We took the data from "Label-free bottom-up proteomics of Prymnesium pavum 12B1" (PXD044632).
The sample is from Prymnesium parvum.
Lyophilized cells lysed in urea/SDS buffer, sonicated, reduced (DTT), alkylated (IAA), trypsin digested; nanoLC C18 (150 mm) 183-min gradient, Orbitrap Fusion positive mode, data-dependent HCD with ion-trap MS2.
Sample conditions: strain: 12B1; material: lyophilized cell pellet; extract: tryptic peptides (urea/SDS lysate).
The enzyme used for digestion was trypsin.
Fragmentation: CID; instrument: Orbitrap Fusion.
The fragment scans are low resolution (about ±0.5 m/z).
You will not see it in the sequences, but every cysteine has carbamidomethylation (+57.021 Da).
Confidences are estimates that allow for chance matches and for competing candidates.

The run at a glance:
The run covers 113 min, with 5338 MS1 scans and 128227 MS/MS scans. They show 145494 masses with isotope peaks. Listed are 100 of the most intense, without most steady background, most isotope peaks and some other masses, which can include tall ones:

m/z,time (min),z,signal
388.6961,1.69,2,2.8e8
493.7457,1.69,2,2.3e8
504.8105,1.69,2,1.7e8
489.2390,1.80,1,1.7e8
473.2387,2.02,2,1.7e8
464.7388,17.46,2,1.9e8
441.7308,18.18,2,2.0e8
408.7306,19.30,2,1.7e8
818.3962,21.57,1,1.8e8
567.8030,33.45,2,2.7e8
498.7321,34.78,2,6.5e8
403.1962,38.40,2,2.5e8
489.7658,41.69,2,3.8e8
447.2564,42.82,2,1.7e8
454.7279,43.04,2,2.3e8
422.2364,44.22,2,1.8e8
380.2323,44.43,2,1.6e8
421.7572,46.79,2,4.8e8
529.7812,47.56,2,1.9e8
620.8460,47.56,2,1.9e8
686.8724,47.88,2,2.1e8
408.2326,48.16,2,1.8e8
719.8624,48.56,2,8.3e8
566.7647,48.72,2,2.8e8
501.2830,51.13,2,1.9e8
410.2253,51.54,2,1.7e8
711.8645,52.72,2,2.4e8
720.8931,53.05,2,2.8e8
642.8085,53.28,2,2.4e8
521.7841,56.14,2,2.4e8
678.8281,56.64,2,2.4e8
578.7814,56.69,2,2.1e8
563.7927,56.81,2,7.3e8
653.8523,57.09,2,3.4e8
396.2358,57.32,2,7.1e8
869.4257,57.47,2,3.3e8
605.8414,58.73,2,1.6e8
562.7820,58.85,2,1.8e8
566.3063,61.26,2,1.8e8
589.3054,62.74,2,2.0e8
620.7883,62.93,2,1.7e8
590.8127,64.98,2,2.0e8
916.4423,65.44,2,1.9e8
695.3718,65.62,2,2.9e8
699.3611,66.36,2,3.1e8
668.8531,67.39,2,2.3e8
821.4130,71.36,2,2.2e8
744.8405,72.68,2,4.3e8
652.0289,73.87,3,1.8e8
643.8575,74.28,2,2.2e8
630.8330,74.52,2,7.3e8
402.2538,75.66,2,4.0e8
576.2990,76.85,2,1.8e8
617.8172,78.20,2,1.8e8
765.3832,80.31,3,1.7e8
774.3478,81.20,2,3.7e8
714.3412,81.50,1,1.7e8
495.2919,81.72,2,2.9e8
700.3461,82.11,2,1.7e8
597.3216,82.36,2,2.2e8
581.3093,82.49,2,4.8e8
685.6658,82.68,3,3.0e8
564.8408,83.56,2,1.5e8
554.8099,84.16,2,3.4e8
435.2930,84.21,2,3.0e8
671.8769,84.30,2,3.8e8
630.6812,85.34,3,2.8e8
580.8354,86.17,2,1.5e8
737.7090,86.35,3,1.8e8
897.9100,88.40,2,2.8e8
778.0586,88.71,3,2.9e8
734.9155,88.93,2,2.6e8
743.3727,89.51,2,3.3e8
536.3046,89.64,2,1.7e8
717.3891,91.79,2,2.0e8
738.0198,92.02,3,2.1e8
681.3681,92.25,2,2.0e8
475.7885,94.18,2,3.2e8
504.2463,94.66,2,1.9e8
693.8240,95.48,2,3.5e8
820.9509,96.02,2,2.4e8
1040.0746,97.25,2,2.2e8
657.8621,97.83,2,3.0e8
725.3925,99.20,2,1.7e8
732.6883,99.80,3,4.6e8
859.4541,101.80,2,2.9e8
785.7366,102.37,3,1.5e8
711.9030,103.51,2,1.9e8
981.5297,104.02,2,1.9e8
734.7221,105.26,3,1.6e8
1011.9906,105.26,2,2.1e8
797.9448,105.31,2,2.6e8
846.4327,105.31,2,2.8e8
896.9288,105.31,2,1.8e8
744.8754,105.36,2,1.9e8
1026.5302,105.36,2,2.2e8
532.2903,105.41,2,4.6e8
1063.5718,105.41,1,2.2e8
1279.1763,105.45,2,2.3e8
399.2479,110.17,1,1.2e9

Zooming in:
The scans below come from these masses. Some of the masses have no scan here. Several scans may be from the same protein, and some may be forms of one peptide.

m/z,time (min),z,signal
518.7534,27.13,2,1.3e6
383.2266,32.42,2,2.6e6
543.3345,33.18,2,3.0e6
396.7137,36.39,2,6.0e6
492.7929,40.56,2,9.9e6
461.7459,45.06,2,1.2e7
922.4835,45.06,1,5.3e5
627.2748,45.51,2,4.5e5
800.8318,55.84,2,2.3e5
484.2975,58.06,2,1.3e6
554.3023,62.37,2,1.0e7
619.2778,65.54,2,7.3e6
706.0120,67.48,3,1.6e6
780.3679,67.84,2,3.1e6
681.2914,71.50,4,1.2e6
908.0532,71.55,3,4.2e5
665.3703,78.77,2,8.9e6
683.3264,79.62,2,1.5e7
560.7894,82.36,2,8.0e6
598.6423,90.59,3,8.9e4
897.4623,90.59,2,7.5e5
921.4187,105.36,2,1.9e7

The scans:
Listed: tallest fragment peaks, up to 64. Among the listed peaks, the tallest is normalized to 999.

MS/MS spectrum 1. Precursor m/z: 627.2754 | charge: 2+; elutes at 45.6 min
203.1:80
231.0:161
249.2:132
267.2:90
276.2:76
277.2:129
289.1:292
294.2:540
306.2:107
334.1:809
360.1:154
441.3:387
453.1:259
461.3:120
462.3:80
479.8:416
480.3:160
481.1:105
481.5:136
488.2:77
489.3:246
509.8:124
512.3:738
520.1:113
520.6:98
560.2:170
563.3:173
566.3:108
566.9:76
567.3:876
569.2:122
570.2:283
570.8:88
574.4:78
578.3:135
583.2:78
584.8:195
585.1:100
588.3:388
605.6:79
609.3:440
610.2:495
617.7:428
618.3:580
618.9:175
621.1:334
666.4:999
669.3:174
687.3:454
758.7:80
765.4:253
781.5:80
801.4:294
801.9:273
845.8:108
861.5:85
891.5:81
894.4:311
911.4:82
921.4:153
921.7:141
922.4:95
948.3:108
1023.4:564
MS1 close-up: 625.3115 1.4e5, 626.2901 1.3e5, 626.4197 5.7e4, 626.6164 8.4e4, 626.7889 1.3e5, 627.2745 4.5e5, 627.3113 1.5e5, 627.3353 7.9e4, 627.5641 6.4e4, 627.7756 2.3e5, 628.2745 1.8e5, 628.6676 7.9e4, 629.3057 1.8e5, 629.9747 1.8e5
Peptide call: TEEEVVNM(ox)MR 95%
Source protein: ABC transporter domain-containing protein (AB1Y20_005507, A0AB34J6F6)
Peak labels: a2 203.1 | b2 231.0 | y2 306.2 | y5++ 334.1 | b3 360.1 | y3 453.1 | a4 461.3 | b4 489.3 | y8++ 512.3 | y4 567.3 | b5-H2O 570.2 | b5 588.3 | precursor-H2O++ 618.3 | y5 666.4 | b6-H2O 669.3 | b6 687.3 | y6 765.4 | b7 801.4 | y7 894.4 | b8 948.3 | y8 1023.4

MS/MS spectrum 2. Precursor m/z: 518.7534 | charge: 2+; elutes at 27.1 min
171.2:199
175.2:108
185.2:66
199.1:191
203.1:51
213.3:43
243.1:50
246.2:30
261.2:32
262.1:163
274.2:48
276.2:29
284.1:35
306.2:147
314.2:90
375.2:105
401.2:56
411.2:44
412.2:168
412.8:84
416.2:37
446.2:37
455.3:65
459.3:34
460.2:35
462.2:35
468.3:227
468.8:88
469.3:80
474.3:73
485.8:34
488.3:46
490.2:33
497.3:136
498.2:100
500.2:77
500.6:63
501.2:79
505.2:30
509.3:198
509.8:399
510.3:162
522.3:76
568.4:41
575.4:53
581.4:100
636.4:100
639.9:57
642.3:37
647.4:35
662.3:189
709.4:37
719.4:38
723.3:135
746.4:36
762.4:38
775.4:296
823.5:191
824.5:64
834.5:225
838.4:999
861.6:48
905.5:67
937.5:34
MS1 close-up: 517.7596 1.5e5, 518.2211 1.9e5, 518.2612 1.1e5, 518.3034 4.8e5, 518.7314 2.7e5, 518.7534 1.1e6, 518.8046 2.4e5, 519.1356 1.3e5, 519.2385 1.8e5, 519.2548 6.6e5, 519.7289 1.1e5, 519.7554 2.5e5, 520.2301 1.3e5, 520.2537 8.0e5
Peptide call: VVDSNPYSR 99%
Source protein: Ubiquitin-like modifier-activating enzyme 5 (AB1Y20_000403, A0AB34K9A0)
Peak labels: a2 171.2 | y1 175.2 | b2 199.1 | y2 262.1 | b3 314.2 | b4 401.2 | b5-H2O 497.3 | y4-NH3 505.2 | precursor-H2O++ 509.8 | y4 522.3 | y5 636.4 | y6 723.3 | b7 775.4 | a8 834.5 | y7 838.4 | y8 937.5

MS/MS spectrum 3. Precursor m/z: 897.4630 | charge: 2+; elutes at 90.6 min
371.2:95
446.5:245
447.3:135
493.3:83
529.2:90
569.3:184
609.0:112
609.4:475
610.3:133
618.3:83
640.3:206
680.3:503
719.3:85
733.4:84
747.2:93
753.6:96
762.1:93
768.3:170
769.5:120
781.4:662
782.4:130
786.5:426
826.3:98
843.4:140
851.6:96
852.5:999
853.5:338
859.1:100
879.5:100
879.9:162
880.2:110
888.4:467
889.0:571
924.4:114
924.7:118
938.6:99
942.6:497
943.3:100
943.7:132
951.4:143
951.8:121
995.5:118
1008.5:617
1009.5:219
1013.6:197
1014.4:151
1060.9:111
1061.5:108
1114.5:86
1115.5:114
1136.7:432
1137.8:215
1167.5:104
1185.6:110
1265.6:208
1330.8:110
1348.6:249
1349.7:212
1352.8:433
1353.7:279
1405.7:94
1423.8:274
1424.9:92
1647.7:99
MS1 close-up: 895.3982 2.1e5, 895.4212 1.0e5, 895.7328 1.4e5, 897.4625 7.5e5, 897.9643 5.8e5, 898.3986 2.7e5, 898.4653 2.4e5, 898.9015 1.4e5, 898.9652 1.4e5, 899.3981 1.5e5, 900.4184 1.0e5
Peptide call: GSLLASEQGVATAYGLEK 99%
Source protein: Tr-type G domain-containing protein (AB1Y20_019341, A0AB34JUS4)
Peak labels: b4 371.2 | y4 446.5 | b6 529.2 | y5 609.4 | y5 M+1 610.3 | b7-H2O 640.3 | y6 680.3 | b8-H2O 768.3 | y7 781.4 | y7 M+1 782.4 | b8 786.5 | b9-NH3 826.3 | b9 843.4 | y8 852.5 | y8 M+1 853.5 | precursor-H2O++ 888.4 | b10-H2O 924.4 | b10 942.6 | y9 951.4 | b11-H2O 995.5 | y10 1008.5 | y10 M+1 1009.5 | b11 1013.6 | b11 M+1 1014.4 | b12 1114.5 | y11 1136.7 | y11 M+1 1137.8 | b13-H2O 1167.5 | b13 1185.6 | y12 1265.6 | b14-H2O 1330.8 | b14 1348.6 | b14 M+1 1349.7 | y13 1352.8 | y13 M+1 1353.7 | b15 1405.7 | y14 1423.8 | y14 M+1 1424.9 | b17 1647.7

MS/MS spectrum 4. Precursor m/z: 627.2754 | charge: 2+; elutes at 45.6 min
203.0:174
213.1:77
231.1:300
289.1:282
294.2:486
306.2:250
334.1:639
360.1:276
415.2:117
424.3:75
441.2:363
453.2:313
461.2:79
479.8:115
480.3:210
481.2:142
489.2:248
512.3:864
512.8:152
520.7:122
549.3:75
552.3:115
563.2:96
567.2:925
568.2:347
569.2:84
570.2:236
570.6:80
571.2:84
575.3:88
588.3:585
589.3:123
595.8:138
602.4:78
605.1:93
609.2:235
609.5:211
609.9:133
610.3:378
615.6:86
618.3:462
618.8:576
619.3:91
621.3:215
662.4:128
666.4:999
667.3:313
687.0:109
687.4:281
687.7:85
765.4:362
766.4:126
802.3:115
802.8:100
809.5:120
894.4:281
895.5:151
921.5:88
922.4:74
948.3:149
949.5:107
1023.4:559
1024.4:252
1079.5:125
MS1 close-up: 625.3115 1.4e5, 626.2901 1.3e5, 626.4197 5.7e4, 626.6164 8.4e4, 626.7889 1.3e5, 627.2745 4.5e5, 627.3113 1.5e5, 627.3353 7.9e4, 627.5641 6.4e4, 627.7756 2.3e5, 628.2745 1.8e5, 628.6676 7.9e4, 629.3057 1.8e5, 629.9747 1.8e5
The same precursor as scan 1 and at about the same time. The peaks in common include scan 1's y3, y4, y5, y5++, y6, y7, y8 and y8++.
Peptide call: TEEEVVNM(ox)MR 95%
Source protein: ABC transporter domain-containing protein (AB1Y20_005507, A0AB34J6F6)
Peak labels: a2 203.0 | b2-H2O 213.1 | b2 231.1 | y2-NH3 289.1 | y2 306.2 | y5++ 334.1 | b3 360.1 | y3 453.2 | a4 461.2 | b4 489.2 | y8++ 512.3 | y4-H2O 549.3 | y4 567.2 | y4 M+1 568.2 | b5-H2O 570.2 | b5 588.3 | b5 M+1 589.3 | precursor-H2O++ 618.3 | y5 666.4 | y5 M+1 667.3 | b6 687.4 | y6 765.4 | y6 M+1 766.4 | y7 894.4 | y7 M+1 895.5 | b8 948.3 | b8 M+1 949.5 | y8 1023.4 | y8 M+1 1024.4 | b9 1079.5

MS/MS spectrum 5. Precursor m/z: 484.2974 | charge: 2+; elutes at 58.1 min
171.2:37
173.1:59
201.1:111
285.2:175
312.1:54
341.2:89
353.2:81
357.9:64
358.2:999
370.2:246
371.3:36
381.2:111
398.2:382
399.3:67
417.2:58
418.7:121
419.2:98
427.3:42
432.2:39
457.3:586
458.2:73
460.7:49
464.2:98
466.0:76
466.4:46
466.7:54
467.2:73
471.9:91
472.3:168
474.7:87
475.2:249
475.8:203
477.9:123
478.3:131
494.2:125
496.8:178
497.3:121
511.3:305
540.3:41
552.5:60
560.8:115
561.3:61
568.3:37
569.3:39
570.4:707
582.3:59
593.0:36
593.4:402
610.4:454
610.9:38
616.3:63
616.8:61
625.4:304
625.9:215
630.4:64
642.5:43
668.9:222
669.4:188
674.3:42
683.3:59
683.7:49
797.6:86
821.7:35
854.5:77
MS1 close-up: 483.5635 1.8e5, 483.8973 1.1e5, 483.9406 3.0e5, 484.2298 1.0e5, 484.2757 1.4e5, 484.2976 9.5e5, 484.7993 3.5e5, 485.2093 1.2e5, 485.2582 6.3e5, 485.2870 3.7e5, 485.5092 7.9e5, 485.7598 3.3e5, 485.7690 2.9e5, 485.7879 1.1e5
Peptide call: IGNLLVPNK 99%
Source protein: deoxyhypusine synthase (AB1Y20_005156, A0AB34J3G6)
Peak labels: b2 171.2 | b3 285.2 | y3-NH3 341.2 | y3 358.2 | b4-NH3 381.2 | b4 398.2 | y4 457.3 | y4 M+1 458.2 | precursor-H2O++ 475.2 | b5-NH3 494.2 | b5 511.3 | y5 570.4 | b6-NH3 593.4 | b6 610.4 | y7 797.6 | y8 854.5

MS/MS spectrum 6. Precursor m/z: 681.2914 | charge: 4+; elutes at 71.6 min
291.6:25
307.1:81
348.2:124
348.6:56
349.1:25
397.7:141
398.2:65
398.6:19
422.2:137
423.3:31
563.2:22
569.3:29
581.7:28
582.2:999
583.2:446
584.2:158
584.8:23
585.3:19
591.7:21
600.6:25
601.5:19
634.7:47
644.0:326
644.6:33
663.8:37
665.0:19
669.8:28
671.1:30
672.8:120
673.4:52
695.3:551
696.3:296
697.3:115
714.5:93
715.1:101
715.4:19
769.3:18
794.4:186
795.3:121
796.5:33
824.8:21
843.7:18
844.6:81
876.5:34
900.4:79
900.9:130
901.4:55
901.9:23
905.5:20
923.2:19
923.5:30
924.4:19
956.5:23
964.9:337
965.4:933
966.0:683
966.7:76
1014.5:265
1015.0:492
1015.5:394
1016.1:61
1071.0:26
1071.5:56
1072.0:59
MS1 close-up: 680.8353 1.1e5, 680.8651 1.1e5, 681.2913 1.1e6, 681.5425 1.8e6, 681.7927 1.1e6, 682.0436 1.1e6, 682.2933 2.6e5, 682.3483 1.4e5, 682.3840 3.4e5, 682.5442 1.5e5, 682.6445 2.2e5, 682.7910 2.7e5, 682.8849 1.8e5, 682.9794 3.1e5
Peptide call: FGAGKEEEVQEDHDDLEVLCDCK 90%
Source protein: ABC transporter domain-containing protein (AB1Y20_005507, A0AB34J6F6)
Peak labels: y4++ 291.6 | y2 307.1 | y5++ 348.2 | y6++ 397.7 | y3 422.2 | y3 M+1 423.3 | y4 582.2 | y4 M+1 583.2 | b17+++ 644.0 | y5 695.3 | y5 M+1 696.3 | b19+++ 714.5 | y6 794.4 | y6 M+1 795.3 | b16++ 900.9 | y7 923.5 | y7 M+1 924.4 | b17++ 964.9 | b18++ 1014.5 | b19++ 1071.0

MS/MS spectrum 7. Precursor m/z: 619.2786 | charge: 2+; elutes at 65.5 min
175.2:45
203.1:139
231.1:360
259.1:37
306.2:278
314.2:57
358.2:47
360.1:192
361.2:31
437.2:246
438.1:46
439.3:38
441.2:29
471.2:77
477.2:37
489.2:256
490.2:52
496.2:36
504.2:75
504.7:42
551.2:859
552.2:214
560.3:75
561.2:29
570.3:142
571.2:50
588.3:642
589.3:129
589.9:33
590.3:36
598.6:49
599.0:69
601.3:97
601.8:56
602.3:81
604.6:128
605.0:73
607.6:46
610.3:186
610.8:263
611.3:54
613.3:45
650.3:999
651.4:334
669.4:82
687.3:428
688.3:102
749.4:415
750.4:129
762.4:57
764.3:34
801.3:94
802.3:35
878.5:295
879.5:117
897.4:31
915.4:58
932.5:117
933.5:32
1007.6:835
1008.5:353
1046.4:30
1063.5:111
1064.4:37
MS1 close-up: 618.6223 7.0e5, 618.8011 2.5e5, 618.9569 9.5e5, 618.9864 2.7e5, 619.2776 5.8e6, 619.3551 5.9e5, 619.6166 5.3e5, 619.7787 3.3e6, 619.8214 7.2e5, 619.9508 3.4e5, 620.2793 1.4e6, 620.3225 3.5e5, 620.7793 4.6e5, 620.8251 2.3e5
Compared with scan 1, this peptide measures about 15.99 Da lighter. Recurring here: scan 1's b2, b3, b4, b5, b6, b7 and y2. Moved by the same mass: scan 1's b8 to 932.5, y3 to 437.2, y4 to 551.2, y5 to 650.3, y6 to 749.4.
Peptide call: TEEEVVNMMR 99%
Source protein: ABC transporter domain-containing protein (AB1Y20_005507, A0AB34J6F6)
Peak labels: y1 175.2 | a2 203.1 | b2 231.1 | y2 306.2 | b3 360.1 | b3 M+1 361.2 | y3 437.2 | y3 M+1 438.1 | b4-H2O 471.2 | b4 489.2 | b4 M+1 490.2 | y8++ 504.2 | y4 551.2 | y4 M+1 552.2 | b5-H2O 570.3 | b5-H2O M+1 571.2 | b5 588.3 | b5 M+1 589.3 | precursor-H2O++ 610.3 | y5 650.3 | y5 M+1 651.4 | b6-H2O 669.4 | b6 687.3 | b6 M+1 688.3 | y6 749.4 | y6 M+1 750.4 | b7 801.3 | b7 M+1 802.3 | y7 878.5 | y7 M+1 879.5 | b8-NH3 915.4 | b8 932.5 | b8 M+1 933.5 | y8 1007.6 | y8 M+1 1008.5 | b9-NH3 1046.4 | b9 1063.5 | b9 M+1 1064.4

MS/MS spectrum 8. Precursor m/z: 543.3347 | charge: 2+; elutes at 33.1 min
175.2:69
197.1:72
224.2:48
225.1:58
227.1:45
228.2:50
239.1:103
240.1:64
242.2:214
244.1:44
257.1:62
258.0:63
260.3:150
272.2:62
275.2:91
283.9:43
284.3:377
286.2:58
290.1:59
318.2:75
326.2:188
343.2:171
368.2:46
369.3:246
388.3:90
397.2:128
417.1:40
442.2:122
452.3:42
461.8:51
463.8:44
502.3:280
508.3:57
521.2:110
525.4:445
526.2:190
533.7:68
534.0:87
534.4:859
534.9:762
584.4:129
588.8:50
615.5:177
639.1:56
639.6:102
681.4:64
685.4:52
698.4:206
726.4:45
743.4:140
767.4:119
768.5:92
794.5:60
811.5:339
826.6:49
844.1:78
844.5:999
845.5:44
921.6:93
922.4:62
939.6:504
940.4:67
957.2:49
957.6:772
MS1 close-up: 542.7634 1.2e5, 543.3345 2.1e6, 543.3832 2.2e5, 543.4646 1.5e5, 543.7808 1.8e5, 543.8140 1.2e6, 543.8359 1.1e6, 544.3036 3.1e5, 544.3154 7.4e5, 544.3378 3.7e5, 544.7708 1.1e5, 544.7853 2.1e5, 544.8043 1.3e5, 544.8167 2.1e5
Peptide call: KLTQLNIQK 99%
Source protein: ABC transporter domain-containing protein (AB1Y20_005507, A0AB34J6F6)
Peak labels: b2-H2O 224.2 | b2-NH3 225.1 | b2 242.2 | y2-H2O 257.1 | y2 275.2 | b3-NH3 326.2 | b3 343.2 | y3 388.3 | y4 502.3 | precursor-H2O++ 534.4 | b5 584.4 | y5 615.5 | b6-NH3 681.4 | b6 698.4 | y6-NH3 726.4 | y6 743.4 | b7-NH3 794.5 | b7 811.5 | y7-H2O 826.6 | y7 844.5 | y7 M+1 845.5 | b8-H2O 921.6 | b8-H2O M+1 922.4 | b8 939.6 | b8 M+1 940.4 | y8 957.6

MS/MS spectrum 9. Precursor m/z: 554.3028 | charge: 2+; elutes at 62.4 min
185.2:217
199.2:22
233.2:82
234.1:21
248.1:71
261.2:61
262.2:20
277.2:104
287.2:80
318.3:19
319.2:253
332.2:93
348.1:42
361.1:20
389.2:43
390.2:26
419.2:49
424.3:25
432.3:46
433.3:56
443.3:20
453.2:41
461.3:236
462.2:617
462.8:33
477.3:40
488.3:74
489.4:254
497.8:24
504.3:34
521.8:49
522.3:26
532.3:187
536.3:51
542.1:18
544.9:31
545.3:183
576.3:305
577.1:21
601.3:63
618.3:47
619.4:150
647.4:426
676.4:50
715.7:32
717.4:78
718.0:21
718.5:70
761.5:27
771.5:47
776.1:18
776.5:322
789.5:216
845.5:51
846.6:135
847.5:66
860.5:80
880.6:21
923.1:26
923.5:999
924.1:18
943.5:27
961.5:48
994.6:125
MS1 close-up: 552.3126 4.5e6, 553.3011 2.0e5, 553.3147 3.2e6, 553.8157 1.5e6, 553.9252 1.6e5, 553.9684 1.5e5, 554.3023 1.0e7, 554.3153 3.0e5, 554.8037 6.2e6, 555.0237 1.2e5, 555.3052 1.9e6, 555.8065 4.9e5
Peptide call: IAFEASGIATK 99%
Source protein: ABC transporter domain-containing protein (AB1Y20_005507, A0AB34J6F6)
Peak labels: b2 185.2 | y2 248.1 | y3 319.2 | b3 332.2 | y4 432.3 | a4 433.3 | b4-H2O 443.3 | b4 461.3 | y9++ 462.2 | y5 489.4 | y10++ 497.8 | a5 504.3 | b5 532.3 | precursor-H2O++ 545.3 | y6 576.3 | b6-H2O 601.3 | b6 619.4 | y7 647.4 | b7 676.4 | a8 761.5 | b8-H2O 771.5 | y8 776.5 | b8 789.5 | b9 860.5 | y9 923.5 | b10-H2O 943.5 | b10 961.5 | y10 994.6

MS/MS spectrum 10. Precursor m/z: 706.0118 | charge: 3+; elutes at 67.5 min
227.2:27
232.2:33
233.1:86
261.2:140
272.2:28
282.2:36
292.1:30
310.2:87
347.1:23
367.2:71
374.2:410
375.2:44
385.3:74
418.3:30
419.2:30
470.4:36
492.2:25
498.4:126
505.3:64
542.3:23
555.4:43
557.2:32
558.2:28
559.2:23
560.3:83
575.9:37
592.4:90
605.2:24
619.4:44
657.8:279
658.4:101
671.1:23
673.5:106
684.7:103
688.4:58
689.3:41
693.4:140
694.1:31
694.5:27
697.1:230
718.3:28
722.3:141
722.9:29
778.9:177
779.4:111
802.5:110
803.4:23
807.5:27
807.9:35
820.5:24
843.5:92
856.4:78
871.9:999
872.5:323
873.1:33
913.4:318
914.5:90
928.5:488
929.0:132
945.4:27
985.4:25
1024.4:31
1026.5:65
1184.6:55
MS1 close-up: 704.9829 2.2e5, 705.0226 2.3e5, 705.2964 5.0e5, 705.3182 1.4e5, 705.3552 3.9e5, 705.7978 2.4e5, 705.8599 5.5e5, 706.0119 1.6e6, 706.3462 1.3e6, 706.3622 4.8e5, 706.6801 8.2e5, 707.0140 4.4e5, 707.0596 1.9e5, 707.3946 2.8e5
Peptide call: M(ox)LIGELEPNEGEGRGEITR 90%
Source protein: ABC transporter domain-containing protein (AB1Y20_005507, A0AB34J6F6)
Peak labels: a2 233.1 | b2 261.2 | b3 374.2 | b3 M+1 375.2 | b9-H2O++ 498.4 | b5-H2O 542.3 | b5 560.3 | y12++ 657.8 | b6 673.5 | b13++ 693.4 | y13++ 722.3 | y14++ 778.9 | b7 802.5 | b7 M+1 803.4 | y15++ 843.5 | y16++ 871.9 | y17++ 928.5

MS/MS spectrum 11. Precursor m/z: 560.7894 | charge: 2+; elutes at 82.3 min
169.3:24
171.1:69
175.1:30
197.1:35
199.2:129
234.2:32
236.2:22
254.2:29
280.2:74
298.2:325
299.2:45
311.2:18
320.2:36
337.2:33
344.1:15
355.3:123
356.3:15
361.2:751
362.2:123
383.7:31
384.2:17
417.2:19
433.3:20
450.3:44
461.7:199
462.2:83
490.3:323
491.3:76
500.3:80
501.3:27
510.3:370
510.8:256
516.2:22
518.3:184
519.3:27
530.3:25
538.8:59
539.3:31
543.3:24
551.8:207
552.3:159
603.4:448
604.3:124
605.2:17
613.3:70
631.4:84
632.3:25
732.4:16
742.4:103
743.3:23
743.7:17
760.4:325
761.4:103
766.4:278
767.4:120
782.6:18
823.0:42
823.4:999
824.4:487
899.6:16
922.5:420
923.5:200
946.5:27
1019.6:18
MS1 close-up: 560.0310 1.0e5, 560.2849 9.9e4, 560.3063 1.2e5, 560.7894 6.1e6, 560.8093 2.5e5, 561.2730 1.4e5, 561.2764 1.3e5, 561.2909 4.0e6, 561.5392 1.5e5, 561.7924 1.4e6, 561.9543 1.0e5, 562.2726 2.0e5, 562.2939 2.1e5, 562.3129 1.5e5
Peptide call: TPVGYLEWR 99%
Source protein: ABC transporter domain-containing protein (AB1Y20_005507, A0AB34J6F6)
Peak labels: a2 171.1 | y1 175.1 | b2 199.2 | b3-H2O 280.2 | b3 298.2 | b4-H2O 337.2 | b4 355.3 | b4 M+1 356.3 | y2 361.2 | y2 M+1 362.2 | y5++ 383.7 | y7++ 461.7 | y3 490.3 | y3 M+1 491.3 | b5-H2O 500.3 | b5-H2O M+1 501.3 | y8++ 510.3 | b5 518.3 | b5 M+1 519.3 | precursor-H2O++ 551.8 | y4 603.4 | y4 M+1 604.3 | b6-H2O 613.3 | b6 631.4 | b6 M+1 632.3 | b7-H2O 742.4 | b7-H2O M+1 743.3 | b7 760.4 | b7 M+1 761.4 | y5 766.4 | y5 M+1 767.4 | y6 823.4 | y6 M+1 824.4 | y7 922.5 | y7 M+1 923.5 | b8 946.5

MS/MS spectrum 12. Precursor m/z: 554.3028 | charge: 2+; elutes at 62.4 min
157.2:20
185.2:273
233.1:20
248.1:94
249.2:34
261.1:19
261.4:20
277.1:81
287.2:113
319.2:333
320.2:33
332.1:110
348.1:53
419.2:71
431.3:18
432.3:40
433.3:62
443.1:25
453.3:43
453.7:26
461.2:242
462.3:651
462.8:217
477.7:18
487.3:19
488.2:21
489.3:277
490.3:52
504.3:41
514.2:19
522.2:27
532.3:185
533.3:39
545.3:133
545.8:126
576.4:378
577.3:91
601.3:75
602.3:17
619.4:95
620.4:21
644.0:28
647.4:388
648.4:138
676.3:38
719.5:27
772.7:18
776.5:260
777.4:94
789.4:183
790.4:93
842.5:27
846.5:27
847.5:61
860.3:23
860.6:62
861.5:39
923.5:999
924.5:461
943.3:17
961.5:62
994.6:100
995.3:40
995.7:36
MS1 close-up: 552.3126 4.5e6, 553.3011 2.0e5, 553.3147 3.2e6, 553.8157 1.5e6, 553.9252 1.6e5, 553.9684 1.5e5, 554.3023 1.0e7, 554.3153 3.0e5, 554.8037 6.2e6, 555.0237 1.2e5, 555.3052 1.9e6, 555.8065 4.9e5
The same precursor as scan 9 and at about the same time. Shared peaks include that scan's y4, y5, y6, y7, y8, y9, y9++ and y10.
Peptide call: IAFEASGIATK 99%
Source protein: ABC transporter domain-containing protein (AB1Y20_005507, A0AB34J6F6)
Peak labels: a2 157.2 | b2 185.2 | y2 248.1 | y3 319.2 | b3 332.1 | y4 432.3 | a4 433.3 | b4 461.2 | y9++ 462.3 | y5 489.3 | y5 M+1 490.3 | a5 504.3 | b5-H2O 514.2 | b5 532.3 | b5 M+1 533.3 | precursor-H2O++ 545.3 | y6 576.4 | y6 M+1 577.3 | b6-H2O 601.3 | b6 619.4 | b6 M+1 620.4 | y7 647.4 | y7 M+1 648.4 | b7 676.3 | y8 776.5 | y8 M+1 777.4 | b8 789.4 | b8 M+1 790.4 | b9-H2O 842.5 | b9 860.6 | b9 M+1 861.5 | y9 923.5 | y9 M+1 924.5 | b10 961.5 | y10 994.6

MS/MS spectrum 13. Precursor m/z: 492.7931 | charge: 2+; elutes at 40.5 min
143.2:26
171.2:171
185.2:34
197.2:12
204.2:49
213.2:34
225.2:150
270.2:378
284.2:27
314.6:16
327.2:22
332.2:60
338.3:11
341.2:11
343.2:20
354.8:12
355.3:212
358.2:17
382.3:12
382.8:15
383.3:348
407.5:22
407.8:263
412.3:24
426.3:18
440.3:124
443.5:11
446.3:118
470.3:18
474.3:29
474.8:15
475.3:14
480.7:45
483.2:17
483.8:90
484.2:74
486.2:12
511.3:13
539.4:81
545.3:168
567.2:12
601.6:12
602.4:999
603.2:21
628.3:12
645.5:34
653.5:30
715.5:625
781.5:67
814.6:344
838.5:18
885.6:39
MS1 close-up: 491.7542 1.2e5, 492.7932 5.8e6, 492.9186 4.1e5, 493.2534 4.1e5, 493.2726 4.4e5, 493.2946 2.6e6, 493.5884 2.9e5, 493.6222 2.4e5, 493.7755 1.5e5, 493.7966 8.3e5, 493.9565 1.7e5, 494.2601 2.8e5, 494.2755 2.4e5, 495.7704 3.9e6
Peptide call: VAVIGVNGAGK 99%
Source protein: ABC transporter domain-containing protein (AB1Y20_005507, A0AB34J6F6)
Peak labels: a2 143.2 | b2 171.2 | y2 204.2 | b3 270.2 | y4 332.2 | a4 355.3 | b4 383.3 | y9++ 407.8 | a5 412.3 | b5 440.3 | y5 446.3 | precursor-H2O++ 483.8 | b6 539.4 | y6 545.3 | y7 602.4 | y7 M+1 603.2 | b7 653.5 | y8 715.5 | b9 781.5 | y9 814.6 | b10 838.5 | y10 885.6

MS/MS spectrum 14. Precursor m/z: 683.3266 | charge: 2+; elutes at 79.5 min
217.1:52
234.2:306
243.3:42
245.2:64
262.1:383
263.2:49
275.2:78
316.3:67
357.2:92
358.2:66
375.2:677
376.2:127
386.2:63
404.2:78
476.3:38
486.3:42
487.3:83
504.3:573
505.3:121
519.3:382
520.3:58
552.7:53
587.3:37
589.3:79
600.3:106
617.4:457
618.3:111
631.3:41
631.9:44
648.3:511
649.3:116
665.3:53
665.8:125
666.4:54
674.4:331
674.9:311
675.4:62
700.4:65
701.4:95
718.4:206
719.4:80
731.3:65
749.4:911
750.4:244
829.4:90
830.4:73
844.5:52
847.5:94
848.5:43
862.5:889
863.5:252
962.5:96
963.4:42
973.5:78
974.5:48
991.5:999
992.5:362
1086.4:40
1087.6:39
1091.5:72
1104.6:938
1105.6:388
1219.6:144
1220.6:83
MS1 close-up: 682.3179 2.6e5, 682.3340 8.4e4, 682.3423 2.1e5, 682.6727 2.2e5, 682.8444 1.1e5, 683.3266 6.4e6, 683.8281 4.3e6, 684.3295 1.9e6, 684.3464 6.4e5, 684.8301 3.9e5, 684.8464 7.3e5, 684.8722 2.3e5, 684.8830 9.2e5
Peptide call: NFLELTEDEQK 99%
Source protein: ABC transporter domain-containing protein (AB1Y20_005507, A0AB34J6F6)
Peak labels: a2 234.2 | b2-NH3 245.2 | b2 262.1 | y2 275.2 | b3-H2O 357.2 | b3 375.2 | b3 M+1 376.2 | y3-H2O 386.2 | y3 404.2 | a4 476.3 | b4-H2O 486.3 | b4-NH3 487.3 | b4 504.3 | b4 M+1 505.3 | y4 519.3 | y4 M+1 520.3 | y9++ 552.7 | a5 589.3 | b5-NH3 600.3 | b5 617.4 | b5 M+1 618.3 | y5-NH3 631.3 | y5 648.3 | y5 M+1 649.3 | precursor-H2O++ 674.4 | b6-H2O 700.4 | b6-NH3 701.4 | b6 718.4 | b6 M+1 719.4 | y6-H2O 731.3 | y6 749.4 | y6 M+1 750.4 | b7-H2O 829.4 | y7-H2O 844.5 | b7 847.5 | b7 M+1 848.5 | y7 862.5 | y7 M+1 863.5 | b8 962.5 | b8 M+1 963.4 | y8-H2O 973.5 | y8 991.5 | y8 M+1 992.5 | b9 1091.5 | y9 1104.6 | y9 M+1 1105.6 | b10 1219.6 | b10 M+1 1220.6

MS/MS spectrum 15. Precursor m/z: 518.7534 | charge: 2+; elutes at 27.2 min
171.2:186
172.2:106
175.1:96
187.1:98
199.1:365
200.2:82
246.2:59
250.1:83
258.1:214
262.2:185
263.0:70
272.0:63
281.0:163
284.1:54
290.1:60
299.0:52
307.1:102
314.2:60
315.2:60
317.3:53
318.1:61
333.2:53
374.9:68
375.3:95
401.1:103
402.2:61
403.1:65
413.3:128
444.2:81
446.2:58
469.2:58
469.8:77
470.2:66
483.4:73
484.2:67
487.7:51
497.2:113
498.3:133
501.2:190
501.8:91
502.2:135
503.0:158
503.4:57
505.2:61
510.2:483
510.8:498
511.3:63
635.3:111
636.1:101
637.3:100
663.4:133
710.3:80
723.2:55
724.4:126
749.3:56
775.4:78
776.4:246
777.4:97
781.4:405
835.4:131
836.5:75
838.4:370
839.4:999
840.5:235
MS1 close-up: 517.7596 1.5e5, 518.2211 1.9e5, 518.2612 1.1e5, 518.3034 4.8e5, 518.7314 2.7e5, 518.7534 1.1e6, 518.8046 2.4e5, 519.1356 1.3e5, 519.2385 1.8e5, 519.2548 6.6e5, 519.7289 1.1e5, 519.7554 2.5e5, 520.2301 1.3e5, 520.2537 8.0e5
The same precursor as scan 2 and at about the same time. The peaks in common include that scan's b2, b3, b4, b7, y1, y2 and y7.
Peptide call: VVDSNPYSR 98%
Source protein: Ubiquitin-like modifier-activating enzyme 5 (AB1Y20_000403, A0AB34K9A0)
Peak labels: a2 171.2 | y1 175.1 | b2 199.1 | y2 262.2 | b3 314.2 | b4 401.1 | y8++ 469.2 | b5-H2O 497.2 | b5-NH3 498.3 | y4-NH3 505.2 | precursor-H2O++ 510.2 | b7 775.4 | y7 838.4

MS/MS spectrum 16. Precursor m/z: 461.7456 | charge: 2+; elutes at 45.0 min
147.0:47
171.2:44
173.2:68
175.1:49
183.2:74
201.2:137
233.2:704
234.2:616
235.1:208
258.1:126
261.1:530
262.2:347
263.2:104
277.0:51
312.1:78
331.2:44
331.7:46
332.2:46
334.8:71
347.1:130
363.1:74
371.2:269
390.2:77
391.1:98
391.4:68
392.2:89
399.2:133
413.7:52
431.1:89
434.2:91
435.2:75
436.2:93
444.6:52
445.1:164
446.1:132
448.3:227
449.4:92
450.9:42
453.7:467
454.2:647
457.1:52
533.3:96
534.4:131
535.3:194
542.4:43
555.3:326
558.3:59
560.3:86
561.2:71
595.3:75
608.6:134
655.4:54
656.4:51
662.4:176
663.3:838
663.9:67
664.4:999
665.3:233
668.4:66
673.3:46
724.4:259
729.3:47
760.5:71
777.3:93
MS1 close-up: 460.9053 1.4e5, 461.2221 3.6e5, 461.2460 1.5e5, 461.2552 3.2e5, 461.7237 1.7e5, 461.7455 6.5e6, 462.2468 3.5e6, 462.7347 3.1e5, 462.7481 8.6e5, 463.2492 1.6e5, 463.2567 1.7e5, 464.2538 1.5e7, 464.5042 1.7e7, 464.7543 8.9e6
Peptide call: FLEVASEK 95%
Source protein: ABC transporter domain-containing protein (AB1Y20_005507, A0AB34J6F6)
Peak labels: y1 147.0 | a2 233.2 | y2-H2O or y5-H2O++ 258.1 | b2 261.1 | y6++ 331.7 | y3 363.1 | b3 390.2 | y4 434.2 | precursor-NH3++ 453.7 | y5 533.3 | b5-H2O 542.4 | b5 560.3 | y6 662.4

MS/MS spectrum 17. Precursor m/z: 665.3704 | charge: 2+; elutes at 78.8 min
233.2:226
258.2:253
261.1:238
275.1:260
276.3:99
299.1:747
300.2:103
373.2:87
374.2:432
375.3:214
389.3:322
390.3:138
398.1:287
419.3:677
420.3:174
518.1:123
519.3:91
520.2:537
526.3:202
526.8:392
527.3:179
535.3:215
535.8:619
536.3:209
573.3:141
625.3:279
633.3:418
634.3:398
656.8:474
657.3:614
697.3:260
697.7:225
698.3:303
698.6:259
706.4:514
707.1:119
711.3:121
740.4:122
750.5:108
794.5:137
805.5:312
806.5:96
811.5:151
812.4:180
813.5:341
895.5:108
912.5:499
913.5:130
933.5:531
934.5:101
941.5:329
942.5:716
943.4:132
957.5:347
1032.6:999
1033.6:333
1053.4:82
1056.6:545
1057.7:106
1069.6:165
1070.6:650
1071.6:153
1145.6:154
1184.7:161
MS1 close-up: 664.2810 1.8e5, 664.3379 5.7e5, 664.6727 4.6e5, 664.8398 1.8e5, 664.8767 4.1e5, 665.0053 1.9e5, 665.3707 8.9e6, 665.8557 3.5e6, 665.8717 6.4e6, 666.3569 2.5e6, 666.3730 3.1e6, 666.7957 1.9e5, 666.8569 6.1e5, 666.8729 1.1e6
Peptide call: FIQEDPLLVQK 99%
Source protein: ABC transporter domain-containing protein (AB1Y20_005507, A0AB34J6F6)
Peak labels: a2 233.2 | y2-NH3 258.2 | b2 261.1 | y2 275.1 | y3 374.2 | b3 389.3 | b4 518.1 | y9++ 535.3 | b5 633.3 | y6 697.3 | y7-H2O 794.5 | y7 812.4 | y8 941.5 | y9 1069.6

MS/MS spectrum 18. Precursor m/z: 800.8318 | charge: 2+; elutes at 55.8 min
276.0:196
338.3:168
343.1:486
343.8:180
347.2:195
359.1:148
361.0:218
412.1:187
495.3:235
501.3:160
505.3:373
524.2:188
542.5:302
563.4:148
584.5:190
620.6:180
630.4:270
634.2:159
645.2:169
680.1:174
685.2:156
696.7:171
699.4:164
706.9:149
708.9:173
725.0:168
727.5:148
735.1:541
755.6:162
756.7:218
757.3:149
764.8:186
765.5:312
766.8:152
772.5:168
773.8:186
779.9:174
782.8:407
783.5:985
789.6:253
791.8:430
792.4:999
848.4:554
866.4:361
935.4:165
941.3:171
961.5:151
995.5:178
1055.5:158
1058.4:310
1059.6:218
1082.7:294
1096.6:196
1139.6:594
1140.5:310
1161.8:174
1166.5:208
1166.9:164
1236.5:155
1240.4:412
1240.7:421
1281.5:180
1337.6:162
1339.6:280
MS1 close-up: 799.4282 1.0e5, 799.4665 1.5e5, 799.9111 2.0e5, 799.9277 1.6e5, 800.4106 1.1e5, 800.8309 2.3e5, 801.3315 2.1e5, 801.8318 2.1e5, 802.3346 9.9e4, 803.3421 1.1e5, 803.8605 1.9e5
Peptide call: CTVTGSEWM(ox)DAAEK 99%
Source protein: ABC transporter domain-containing protein (AB1Y20_005507, A0AB34J6F6)
Peak labels: y2 276.0 | b3-H2O 343.1 | y3 347.2 | b3 361.0 | b5-H2O 501.3 | y6 680.1 | b7 735.1 | precursor-H2O++ 791.8 | y7 866.4 | y8 995.5 | y9 1082.7 | y10 1139.6 | y10 M+1 1140.5 | b11-H2O 1236.5 | y11 1240.7 | y12 1339.6

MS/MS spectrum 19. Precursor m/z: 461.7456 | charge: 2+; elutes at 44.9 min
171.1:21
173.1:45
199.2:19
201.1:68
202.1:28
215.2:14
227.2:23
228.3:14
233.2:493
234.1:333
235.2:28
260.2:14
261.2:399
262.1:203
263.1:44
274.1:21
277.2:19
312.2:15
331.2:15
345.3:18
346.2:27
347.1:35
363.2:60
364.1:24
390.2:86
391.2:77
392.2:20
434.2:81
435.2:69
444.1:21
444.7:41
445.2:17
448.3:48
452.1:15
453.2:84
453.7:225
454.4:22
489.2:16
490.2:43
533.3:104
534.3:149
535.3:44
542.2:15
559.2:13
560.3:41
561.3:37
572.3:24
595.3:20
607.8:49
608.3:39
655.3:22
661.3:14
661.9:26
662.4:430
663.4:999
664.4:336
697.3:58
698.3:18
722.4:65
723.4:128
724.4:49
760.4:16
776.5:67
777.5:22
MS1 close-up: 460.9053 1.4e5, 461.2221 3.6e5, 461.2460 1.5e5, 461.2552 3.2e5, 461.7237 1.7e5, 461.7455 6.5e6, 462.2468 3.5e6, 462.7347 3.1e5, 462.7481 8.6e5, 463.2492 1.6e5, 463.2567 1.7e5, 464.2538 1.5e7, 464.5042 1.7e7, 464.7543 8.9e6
Same precursor as scan 16 and at about the same time. Recurring here: that scan's b2, b3, b5, y3, y4, y5 and y6.
Peptide call: FLEVASEK 95%
Source protein: ABC transporter domain-containing protein (AB1Y20_005507, A0AB34J6F6)
Peak labels: a2 233.2 | b2 261.2 | y3-NH3 346.2 | y3 363.2 | b3 390.2 | y4 434.2 | precursor-NH3++ 453.7 | y5 533.3 | b5 560.3 | y6 662.4 | b7 776.5 | b7 M+1 777.5

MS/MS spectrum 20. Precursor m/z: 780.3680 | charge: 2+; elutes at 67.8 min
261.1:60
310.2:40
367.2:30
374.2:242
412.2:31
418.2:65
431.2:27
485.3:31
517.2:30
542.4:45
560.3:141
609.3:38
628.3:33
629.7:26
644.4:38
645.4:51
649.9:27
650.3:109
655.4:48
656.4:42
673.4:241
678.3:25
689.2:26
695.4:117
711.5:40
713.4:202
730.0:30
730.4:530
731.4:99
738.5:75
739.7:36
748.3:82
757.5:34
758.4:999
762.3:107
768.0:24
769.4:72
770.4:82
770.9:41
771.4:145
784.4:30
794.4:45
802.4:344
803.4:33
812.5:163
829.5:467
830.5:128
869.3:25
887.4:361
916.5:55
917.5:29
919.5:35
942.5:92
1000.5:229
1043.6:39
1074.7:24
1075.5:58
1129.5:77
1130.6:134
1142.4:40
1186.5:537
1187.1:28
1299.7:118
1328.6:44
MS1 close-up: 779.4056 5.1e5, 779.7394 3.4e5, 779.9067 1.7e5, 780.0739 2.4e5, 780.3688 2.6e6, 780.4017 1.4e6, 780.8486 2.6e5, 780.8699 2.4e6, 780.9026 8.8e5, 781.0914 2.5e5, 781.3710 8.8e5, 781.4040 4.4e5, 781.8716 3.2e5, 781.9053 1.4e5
Against scan 10, this peptide measures about 556.29 Da lighter. The peaks in common include scan 10's b2, b3, b5, b6 and b7. Shifted by that mass, divided by the ion's charge: scan 10's y17++ to 650.3 (y12++ here).
Peptide call: M(ox)LIGELEPNEGEGR 99%
Source protein: ABC transporter domain-containing protein (AB1Y20_005507, A0AB34J6F6)
Peak labels: b2 261.1 | b3 374.2 | y4 418.2 | b4 431.2 | b5-H2O 542.4 | b5 560.3 | y6-NH3 644.4 | a6 645.4 | y12++ 650.3 | b6-H2O 655.4 | b6 673.4 | y7 758.4 | precursor-H2O++ 771.4 | b7-H2O 784.4 | b7 802.4 | b7 M+1 803.4 | y8-H2O 869.3 | y8 887.4 | y9 1000.5 | y10 1129.5 | y11 1186.5 | y12 1299.7 | b12 1328.6

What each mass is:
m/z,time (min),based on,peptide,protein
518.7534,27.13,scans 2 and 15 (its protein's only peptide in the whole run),VVDSNPYSR,Ubiquitin-like modifier-activating enzyme 5 (A0AB34K9A0) (rests on one peptide)
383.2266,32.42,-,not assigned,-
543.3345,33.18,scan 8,KLTQLNIQK,ABC transporter domain-containing protein (A0AB34J6F6)
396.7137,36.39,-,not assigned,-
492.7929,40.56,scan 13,VAVIGVNGAGK,ABC transporter domain-containing protein (A0AB34J6F6)
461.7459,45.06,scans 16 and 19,FLEVASEK,ABC transporter domain-containing protein (A0AB34J6F6)
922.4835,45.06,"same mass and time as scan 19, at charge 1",FLEVASEK,ABC transporter domain-containing protein (A0AB34J6F6)
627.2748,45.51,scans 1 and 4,TEEEVVNM(ox)MR,ABC transporter domain-containing protein (A0AB34J6F6)
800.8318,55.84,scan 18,CTVTGSEWM(ox)DAAEK,ABC transporter domain-containing protein (A0AB34J6F6)
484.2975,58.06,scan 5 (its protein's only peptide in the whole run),IGNLLVPNK,deoxyhypusine synthase (A0AB34J3G6) (rests on one peptide)
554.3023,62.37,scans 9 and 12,IAFEASGIATK,ABC transporter domain-containing protein (A0AB34J6F6)
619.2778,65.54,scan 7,TEEEVVNMMR,ABC transporter domain-containing protein (A0AB34J6F6)
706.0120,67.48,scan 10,M(ox)LIGELEPNEGEGRGEITR,ABC transporter domain-containing protein (A0AB34J6F6)
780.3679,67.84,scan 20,M(ox)LIGELEPNEGEGR,ABC transporter domain-containing protein (A0AB34J6F6)
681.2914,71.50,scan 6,FGAGKEEEVQEDHDDLEVLCDCK,ABC transporter domain-containing protein (A0AB34J6F6)
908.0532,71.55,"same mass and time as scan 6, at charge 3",FGAGKEEEVQEDHDDLEVLCDCK,ABC transporter domain-containing protein (A0AB34J6F6)
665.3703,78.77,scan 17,FIQEDPLLVQK,ABC transporter domain-containing protein (A0AB34J6F6)
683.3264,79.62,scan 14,NFLELTEDEQK,ABC transporter domain-containing protein (A0AB34J6F6)
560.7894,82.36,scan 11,TPVGYLEWR,ABC transporter domain-containing protein (A0AB34J6F6)
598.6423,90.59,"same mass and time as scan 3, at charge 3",GSLLASEQGVATAYGLEK,Tr-type G domain-containing protein (A0AB34JUS4)
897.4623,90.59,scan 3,GSLLASEQGVATAYGLEK,Tr-type G domain-containing protein (A0AB34JUS4)
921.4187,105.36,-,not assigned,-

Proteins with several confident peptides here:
- Scans 1, 4, 6, 7, 8, 9, 10, 11, 12, 13, 14, 16, 17, 18, 19 and 20: 12 peptides of ABC transporter domain-containing protein (AB1Y20_005507, A0AB34J6F6). These scans cover residues 379-409, 483-503, 676-686, 692-710, 734-742, 755-765, 844-863 and 957-970 of its 1045 residues.